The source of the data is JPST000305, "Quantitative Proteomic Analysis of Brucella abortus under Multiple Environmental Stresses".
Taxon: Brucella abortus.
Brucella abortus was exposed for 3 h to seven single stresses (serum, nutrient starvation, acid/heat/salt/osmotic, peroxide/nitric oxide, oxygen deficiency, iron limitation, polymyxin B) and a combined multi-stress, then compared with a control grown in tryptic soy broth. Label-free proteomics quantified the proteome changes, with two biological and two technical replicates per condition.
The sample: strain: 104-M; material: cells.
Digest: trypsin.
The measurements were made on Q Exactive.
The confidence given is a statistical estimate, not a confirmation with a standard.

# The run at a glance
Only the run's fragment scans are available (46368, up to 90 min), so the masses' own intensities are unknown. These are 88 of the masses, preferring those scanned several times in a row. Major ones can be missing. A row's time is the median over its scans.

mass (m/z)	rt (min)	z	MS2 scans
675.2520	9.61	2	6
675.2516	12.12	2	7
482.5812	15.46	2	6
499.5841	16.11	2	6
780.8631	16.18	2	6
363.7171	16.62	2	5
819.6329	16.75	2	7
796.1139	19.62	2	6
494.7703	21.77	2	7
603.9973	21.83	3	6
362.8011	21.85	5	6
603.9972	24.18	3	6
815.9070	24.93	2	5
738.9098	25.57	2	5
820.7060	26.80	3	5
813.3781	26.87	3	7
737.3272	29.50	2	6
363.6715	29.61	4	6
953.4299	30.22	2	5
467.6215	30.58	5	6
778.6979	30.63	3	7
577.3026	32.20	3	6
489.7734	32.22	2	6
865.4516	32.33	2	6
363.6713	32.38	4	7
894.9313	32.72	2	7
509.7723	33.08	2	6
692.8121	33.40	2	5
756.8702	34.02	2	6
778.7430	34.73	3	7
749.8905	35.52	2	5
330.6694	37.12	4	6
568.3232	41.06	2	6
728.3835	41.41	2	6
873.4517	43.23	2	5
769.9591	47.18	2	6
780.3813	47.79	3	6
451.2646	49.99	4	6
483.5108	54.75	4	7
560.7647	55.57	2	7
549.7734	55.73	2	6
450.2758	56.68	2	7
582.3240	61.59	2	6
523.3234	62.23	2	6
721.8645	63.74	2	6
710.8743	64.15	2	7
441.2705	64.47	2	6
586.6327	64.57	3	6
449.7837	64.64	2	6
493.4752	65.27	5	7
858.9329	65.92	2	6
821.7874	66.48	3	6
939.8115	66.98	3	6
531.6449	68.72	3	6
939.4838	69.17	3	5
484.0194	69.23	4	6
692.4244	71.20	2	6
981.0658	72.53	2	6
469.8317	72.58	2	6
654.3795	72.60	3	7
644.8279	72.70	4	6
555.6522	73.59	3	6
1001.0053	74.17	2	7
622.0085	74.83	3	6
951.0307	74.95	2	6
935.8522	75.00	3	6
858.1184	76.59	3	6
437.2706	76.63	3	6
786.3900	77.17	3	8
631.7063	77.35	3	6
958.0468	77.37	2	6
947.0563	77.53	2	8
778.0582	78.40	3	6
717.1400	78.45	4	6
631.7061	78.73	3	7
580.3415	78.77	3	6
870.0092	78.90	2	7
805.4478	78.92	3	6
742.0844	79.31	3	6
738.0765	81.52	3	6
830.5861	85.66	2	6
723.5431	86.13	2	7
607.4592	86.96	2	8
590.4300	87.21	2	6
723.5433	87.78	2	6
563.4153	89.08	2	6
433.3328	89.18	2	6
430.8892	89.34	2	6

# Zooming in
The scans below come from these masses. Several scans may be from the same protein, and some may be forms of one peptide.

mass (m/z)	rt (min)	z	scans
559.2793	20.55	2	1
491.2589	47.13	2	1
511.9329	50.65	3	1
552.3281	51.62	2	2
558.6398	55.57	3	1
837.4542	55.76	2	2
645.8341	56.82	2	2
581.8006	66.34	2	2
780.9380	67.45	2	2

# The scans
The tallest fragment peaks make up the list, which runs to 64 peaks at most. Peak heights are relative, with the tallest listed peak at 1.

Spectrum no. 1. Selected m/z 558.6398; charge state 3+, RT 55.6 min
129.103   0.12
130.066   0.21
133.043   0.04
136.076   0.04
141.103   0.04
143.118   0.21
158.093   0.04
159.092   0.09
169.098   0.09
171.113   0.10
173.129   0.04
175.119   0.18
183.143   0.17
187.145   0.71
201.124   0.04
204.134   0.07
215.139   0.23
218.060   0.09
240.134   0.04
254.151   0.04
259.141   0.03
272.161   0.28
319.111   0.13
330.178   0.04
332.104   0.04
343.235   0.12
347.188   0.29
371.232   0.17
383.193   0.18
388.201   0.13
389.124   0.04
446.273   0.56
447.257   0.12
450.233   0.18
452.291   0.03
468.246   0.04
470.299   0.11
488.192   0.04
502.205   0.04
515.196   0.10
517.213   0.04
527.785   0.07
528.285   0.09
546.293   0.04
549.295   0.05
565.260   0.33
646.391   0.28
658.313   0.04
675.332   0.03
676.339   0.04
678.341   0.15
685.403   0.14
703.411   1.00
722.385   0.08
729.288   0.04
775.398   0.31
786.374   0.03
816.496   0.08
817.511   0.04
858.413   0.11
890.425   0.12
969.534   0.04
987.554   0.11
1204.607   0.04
Annotation: 175.119 y1; 446.273 y4; 646.391 y6; 703.411 y7; 816.496 y8; 987.554 y10; 1204.607 y12; 215.139 b2; 272.161 b3; 371.232 b4; 470.299 b5; 858.413 b9; 158.093 y1-NH3; 259.141 y2-NH3; 330.178 y3-NH3; 685.403 y7-H2O; 254.151 b3-H2O; 452.291 b5-H2O; 187.145 a2; 343.235 a4; 143.118 int LG-CO; 171.113 int LG; 173.129 int SI-CO; 201.124 int SI; 218.060 int GC[Carbamidomethyl]; 332.104 int C[Carbamidomethyl]GN; 389.124 int GC[Carbamidomethyl]GN; 133.043 C(cam) immonium
Potential peptides:
1. TLGVVGC[Carbamidomethyl]GNIGSIVATR: 0.99

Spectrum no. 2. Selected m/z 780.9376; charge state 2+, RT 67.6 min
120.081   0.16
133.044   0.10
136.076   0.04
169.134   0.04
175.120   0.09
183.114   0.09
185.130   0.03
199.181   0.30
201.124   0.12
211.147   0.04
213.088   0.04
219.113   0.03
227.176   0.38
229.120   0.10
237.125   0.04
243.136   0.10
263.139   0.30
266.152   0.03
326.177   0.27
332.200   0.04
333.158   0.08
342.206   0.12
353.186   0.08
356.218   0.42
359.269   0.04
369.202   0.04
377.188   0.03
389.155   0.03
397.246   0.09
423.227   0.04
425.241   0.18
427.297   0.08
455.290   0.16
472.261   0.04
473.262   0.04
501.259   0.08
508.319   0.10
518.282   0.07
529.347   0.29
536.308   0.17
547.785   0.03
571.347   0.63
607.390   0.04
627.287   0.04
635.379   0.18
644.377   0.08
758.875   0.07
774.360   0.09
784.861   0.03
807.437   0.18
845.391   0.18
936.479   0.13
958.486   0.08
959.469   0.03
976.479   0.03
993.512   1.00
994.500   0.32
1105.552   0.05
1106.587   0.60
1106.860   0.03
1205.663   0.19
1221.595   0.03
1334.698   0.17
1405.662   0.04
Annotation: 175.120 y1; 529.347 y5; 644.377 y6; 807.437 y7; 936.479 y8; 993.512 y9; 1106.587 y10; 1205.663 y11; 1334.698 y12; 227.176 b2; 356.218 b3; 455.290 b4; 976.479 y9-NH3; 607.390 b6-H2O; 199.181 a2; 185.130 int LA; 243.136 int LE; 342.206 int LEV; 136.076 Y immonium
Potential peptides:
1. LLEVIGEYDGLAIR: 0.99
Likely also present: LDC[Carbamidomethyl]PVSVYGQDFLAFEEHGR, charge 3, m/z 780.37; its peaks: 229.120 b2; 369.202 y3; 627.287 y5; 774.360 y6; 845.391 y7; 1105.552 y9; 1405.662 y12

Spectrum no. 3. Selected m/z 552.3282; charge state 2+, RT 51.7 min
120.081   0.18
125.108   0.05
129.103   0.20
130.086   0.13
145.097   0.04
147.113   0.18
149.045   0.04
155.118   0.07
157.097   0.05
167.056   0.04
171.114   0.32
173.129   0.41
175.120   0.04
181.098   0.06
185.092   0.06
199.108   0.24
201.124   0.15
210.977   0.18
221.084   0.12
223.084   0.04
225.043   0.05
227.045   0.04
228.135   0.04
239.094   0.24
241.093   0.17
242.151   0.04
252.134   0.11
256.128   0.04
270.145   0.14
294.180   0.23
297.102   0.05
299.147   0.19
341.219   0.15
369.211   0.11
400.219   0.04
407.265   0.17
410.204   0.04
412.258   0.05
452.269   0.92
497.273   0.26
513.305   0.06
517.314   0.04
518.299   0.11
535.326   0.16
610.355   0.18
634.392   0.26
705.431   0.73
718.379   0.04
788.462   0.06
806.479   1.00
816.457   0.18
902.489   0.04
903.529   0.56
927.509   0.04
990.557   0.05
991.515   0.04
Annotation: 147.113 y1; 294.180 y2; 407.265 y3; 535.326 y4; 634.392 y5; 705.431 y6; 806.479 y7; 903.529 y8; 452.269 y8^2+; 990.557 y9; 201.124 b2; 129.103 y1-H2O; 130.086 y1-NH3; 517.314 y4-H2O; 518.299 y4-NH3; 788.462 y7-H2O; 173.129 a2; 157.097 int SP-CO; 171.114 int AV; 181.098 int PT-H2O; 185.092 int SP; 199.108 int PT; 228.135 int VQ; 242.151 int QI; 252.134 int PTA-H2O; 270.145 int PTA; 341.219 int VQI; 369.211 int PTAV; 400.219 int TAVQ; 412.258 int AVQI; 497.273 int PTAVQ; 610.355 int PTAVQI; 120.081 F immonium
Potential peptides:
1. LSPTAVQIFK: 0.99

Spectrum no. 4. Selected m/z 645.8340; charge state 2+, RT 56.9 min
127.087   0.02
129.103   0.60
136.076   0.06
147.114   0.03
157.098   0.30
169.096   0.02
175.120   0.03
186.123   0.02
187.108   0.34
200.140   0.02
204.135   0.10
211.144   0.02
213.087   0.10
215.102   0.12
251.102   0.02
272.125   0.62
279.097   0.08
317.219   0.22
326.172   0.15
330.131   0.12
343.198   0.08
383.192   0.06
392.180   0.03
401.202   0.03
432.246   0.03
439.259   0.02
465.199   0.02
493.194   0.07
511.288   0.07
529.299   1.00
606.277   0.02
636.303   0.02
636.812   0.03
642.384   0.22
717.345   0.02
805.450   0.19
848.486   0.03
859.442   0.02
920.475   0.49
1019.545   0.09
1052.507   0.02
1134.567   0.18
Annotation: 147.114 y1; 204.135 y2; 317.219 y3; 432.246 y4; 529.299 y5; 642.384 y6; 805.450 y7; 920.475 y8; 1019.545 y9; 1134.567 y10; 157.098 b2; 272.125 b3; 186.123 y2-H2O; 187.108 y2-NH3; 511.288 y5-H2O; 129.103 a2; 211.144 int LP; 213.087 int PD; 215.102 int VD; 251.102 int DY-CO; 279.097 int DY; 326.172 int LPD; 330.131 int DVD; 383.192 int PDLG; 392.180 int DYL; 439.259 int LPDL; 493.194 int DVDY; 136.076 Y immonium
Potential peptides:
1. GVDVDYLPDLGK: 0.99

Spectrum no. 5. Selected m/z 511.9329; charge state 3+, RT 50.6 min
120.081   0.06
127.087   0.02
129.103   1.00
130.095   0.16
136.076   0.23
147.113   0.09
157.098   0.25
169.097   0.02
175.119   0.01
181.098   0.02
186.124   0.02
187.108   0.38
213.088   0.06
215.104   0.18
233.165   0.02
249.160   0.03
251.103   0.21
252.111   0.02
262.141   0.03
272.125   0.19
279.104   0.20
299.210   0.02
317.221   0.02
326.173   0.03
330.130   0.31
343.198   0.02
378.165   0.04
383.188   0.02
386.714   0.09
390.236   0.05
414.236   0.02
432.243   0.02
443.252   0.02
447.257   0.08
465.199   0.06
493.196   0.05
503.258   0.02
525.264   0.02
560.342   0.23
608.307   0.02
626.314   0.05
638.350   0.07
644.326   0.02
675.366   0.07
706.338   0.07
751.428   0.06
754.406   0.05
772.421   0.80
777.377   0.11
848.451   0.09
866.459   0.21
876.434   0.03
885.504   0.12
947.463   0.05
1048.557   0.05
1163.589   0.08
Relative to scan 4, the neutral mass is about 243.12 Da heavier. Shared peaks include scan 4's b2, b3 and y1. Shifted by that mass: scan 4's y2 to 447.257 (y4 here), y3 to 560.342 (y5 here), y4 to 675.366 (y6 here), y5 to 772.421 (y7 here), y6 to 885.504 (y8 here).
Annotation: 147.113 y1; 262.141 y2; 390.236 y3; 447.257 y4; 560.342 y5; 675.366 y6; 772.421 y7; 386.714 y7^2+; 885.504 y8; 443.252 y8^2+; 1163.589 y10; 157.098 b2; 272.125 b3; 187.108 y3-NH3^2+; 754.406 y7-H2O; 129.103 a2; 186.124 int GK; 213.088 int PD; 215.104 int VD; 299.210 int LGK; 326.173 int LPD; 330.130 int DVD; 378.165 int VDY; 414.236 int DLGK; 493.196 int DVDY; 626.314 int PDLGKD; 136.076 Y immonium
Potential peptides:
1. GVDVDYLPDLGKDK: 0.99

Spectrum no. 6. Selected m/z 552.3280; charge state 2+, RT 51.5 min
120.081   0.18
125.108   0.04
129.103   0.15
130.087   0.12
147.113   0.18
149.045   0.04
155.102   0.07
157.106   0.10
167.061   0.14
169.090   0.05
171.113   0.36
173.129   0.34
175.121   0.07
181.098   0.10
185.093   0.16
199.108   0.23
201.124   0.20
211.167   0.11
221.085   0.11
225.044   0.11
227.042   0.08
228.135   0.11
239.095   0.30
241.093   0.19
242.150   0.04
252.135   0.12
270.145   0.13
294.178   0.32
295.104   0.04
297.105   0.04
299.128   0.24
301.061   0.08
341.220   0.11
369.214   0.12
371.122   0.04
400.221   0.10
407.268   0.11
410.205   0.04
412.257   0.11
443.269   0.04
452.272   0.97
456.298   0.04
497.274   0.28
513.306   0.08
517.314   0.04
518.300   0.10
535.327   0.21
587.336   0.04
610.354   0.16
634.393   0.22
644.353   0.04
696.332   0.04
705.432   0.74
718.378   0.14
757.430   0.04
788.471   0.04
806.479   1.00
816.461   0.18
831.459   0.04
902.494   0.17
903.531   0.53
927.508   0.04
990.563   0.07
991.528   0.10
Same precursor as scan 3 and at about the same time. Shared peaks include that scan's y3, y4, y5, y6, y7, y8, y8^2+ and y9.
Annotation: 147.113 y1; 294.178 y2; 407.268 y3; 535.327 y4; 634.393 y5; 705.432 y6; 806.479 y7; 903.531 y8; 452.272 y8^2+; 990.563 y9; 201.124 b2; 129.103 y1-H2O; 130.087 y1-NH3; 517.314 y4-H2O; 518.300 y4-NH3; 788.471 y7-H2O; 443.269 y8-H2O^2+; 173.129 a2; 171.113 int AV; 181.098 int PT-H2O; 185.093 int SP; 199.108 int PT; 228.135 int VQ; 242.150 int QI; 252.135 int PTA-H2O; 270.145 int PTA; 341.220 int VQI; 369.214 int PTAV; 400.221 int TAVQ; 412.257 int AVQI; 497.274 int PTAVQ; 610.354 int PTAVQI; 120.081 F immonium
Potential peptides:
1. LSPTAVQIFK: 0.99

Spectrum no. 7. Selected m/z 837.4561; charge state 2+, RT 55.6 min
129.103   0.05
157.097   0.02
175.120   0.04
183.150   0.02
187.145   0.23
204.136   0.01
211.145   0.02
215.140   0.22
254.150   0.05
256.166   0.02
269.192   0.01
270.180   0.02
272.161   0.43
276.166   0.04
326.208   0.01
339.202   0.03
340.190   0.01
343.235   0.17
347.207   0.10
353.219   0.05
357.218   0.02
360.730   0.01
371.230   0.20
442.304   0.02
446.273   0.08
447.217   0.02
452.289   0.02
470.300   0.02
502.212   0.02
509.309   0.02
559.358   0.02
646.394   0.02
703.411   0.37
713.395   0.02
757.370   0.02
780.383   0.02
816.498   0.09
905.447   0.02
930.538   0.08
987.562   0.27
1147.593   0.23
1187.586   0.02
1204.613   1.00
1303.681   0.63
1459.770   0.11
The same neutral mass as scan 1, at another charge and at about the same time. The peaks in common include scan 1's b5, y1, y4, y6, y7, y8, y10 and y12.
Annotation: 175.120 y1; 276.166 y2; 347.207 y3; 446.273 y4; 559.358 y5; 646.394 y6; 703.411 y7; 816.498 y8; 930.538 y9; 987.562 y10; 1147.593 y11; 1204.613 y12; 1303.681 y13; 1459.770 y15; 215.140 b2; 272.161 b3; 371.230 b4; 470.300 b5; 1187.586 y12-NH3; 254.150 b3-H2O; 353.219 b4-H2O; 452.289 b5-H2O; 509.309 b6-H2O; 187.145 a2; 343.235 a4; 442.304 a5; 129.103 int GV-CO; 157.097 int GV; 256.166 int GVV; 270.180 int LGV
Potential peptides:
1. TLGVVGC[Carbamidomethyl]GNIGSIVATR: 0.99

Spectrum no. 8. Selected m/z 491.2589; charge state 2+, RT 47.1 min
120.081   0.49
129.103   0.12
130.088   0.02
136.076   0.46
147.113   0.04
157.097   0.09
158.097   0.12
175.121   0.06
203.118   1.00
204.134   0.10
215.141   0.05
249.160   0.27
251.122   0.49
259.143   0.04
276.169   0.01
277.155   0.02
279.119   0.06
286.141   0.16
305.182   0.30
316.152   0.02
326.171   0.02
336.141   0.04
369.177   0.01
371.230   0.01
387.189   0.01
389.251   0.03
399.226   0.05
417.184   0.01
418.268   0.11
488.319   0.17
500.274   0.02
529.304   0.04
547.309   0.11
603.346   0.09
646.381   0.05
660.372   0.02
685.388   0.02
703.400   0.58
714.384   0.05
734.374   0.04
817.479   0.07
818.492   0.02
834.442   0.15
Annotation: 147.113 y1; 204.134 y2; 305.182 y3; 418.268 y4; 547.309 y5; 646.381 y6; 703.400 y7; 834.442 y8; 279.119 b2; 336.141 b3; 129.103 y1-H2O; 130.088 y1-NH3; 529.304 y5-H2O; 685.388 y7-H2O; 251.122 a2; 157.097 int GV; 215.141 int IT; 286.141 int GVE; 399.226 int GVEI; 417.184 int MGVE; 120.081 F immonium
Potential peptides:
1. FMGVEITGK: 0.99
Likely also present: YLTDVLTR, charge 2, m/z 490.78; its peaks: 175.121 y1; 276.169 y2; 277.155 b2; 389.251 y3; 488.319 y4; 603.346 y5; 817.479 y7

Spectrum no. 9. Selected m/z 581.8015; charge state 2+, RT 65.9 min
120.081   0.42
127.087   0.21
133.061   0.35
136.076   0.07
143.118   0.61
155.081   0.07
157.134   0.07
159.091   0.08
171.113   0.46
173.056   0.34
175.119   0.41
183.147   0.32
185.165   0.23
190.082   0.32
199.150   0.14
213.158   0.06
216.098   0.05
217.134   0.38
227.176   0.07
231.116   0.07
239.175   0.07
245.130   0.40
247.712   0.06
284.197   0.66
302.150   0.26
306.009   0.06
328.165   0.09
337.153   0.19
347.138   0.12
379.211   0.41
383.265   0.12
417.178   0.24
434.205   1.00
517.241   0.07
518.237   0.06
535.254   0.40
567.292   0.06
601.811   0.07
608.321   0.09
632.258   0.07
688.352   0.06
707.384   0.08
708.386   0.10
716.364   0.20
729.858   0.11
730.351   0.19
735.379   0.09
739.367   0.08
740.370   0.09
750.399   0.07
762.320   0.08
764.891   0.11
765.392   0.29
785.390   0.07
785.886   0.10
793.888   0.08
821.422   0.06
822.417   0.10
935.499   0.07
Annotation: 133.061 y1; 190.082 y2; 337.153 y3; 434.205 y4; 535.254 y5; 171.113 b2; 284.197 b3; 383.265 b4; 173.056 y2-NH3; 417.178 y4-NH3; 517.241 y5-H2O; 762.320 y7-H2O; 143.118 a2; 185.165 int IV-CO; 213.158 int IV; 216.098 int NT; 217.134 int PF-CO; 227.176 int II; 231.116 int VM; 245.130 int PF; 302.150 int PFG; 347.138 int MNT; 120.081 F immonium
Potential peptides:
1. GIIVMNTPFGN: 0.99

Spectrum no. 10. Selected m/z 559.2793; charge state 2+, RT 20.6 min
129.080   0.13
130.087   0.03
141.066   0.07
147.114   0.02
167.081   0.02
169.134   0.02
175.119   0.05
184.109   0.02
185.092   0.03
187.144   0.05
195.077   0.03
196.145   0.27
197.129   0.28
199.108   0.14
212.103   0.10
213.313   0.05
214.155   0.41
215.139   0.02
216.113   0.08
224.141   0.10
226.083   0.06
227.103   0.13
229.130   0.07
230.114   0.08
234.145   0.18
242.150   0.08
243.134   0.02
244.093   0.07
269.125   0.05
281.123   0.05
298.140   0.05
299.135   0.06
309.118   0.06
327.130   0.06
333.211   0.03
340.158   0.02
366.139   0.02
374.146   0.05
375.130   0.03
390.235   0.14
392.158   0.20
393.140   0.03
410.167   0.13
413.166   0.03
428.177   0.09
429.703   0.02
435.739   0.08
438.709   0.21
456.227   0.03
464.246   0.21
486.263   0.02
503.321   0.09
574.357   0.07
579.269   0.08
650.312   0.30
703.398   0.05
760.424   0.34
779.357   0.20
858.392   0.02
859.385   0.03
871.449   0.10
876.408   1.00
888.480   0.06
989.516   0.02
Annotation: 175.119 y1; 464.246 y4; 579.269 y5; 650.312 y6; 779.357 y7; 876.408 y8; 438.709 y8^2+; 242.150 b2; 858.392 y8-H2O; 859.385 y8-NH3; 429.703 y8-H2O^2+; 224.141 b2-H2O; 214.155 a2; 199.108 int PE-CO; 227.103 int PE; 298.140 int PEA; 413.166 int PEAD
Potential peptides:
1. QLPEADTSTR: 0.99
Likely also present: AGTQGEALGVSK, charge 2, m/z 559.30; its peaks: 147.114 y1; 230.114 b3; 234.145 y2; 333.211 y3; 390.235 y4; 503.321 y5; 574.357 y6; 703.398 y7; 760.424 y8; 888.480 y9

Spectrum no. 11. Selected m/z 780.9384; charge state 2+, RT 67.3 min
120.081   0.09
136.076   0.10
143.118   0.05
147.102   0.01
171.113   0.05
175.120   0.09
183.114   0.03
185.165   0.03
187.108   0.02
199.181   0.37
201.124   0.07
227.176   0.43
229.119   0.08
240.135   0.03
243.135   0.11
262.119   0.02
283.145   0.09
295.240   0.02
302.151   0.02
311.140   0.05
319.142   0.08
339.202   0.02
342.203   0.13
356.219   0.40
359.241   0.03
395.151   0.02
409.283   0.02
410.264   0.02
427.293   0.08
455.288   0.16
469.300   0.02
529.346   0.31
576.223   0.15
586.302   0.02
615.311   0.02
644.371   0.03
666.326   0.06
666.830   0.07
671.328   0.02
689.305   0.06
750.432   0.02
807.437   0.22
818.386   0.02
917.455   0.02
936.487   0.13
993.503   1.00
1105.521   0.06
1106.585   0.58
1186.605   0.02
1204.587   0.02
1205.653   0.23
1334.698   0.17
Same precursor as scan 2 and at about the same time. The peaks in common include scan 2's y5, y6, y7, y8, y9, y10, y11 and y12.
Annotation: 175.120 y1; 359.241 y3; 529.346 y5; 644.371 y6; 807.437 y7; 936.487 y8; 993.503 y9; 1106.585 y10; 1205.653 y11; 1334.698 y12; 227.176 b2; 356.219 b3; 455.288 b4; 199.181 a2; 427.293 a4; 143.118 int IG-CO; 171.113 int IG; 201.124 int EV-CO; 229.119 int EV; 243.135 int LE; 342.203 int LEV; 136.076 Y immonium
Potential peptides:
1. LLEVIGEYDGLAIR: 0.99

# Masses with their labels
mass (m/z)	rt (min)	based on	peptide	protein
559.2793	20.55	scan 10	QLPEADTSTR	serA-1
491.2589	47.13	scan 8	FMGVEITGK	serA-1
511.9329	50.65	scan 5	GVDVDYLPDLGKDK	serA-1
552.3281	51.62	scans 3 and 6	LSPTAVQIFK	serA-1
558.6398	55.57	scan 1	TLGVVGC[Carbamidomethyl]GNIGSIVATR	serA-1
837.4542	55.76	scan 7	TLGVVGC[Carbamidomethyl]GNIGSIVATR	serA-1
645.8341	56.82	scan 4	GVDVDYLPDLGK	serA-1
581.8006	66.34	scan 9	GIIVMNTPFGN	serA-1
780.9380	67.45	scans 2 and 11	LLEVIGEYDGLAIR	serA-1

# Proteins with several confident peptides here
- Scans 1, 2, 3, 4, 5, 6, 7, 8, 9, 10 and 11: 8 peptides of D-3-phosphoglycerate dehydrogenase (serA-1, Q57BJ5). These scans cover residues 11-20, 23-36, 39-52, 90-100, 118-127 and 136-161 of its 533 residues.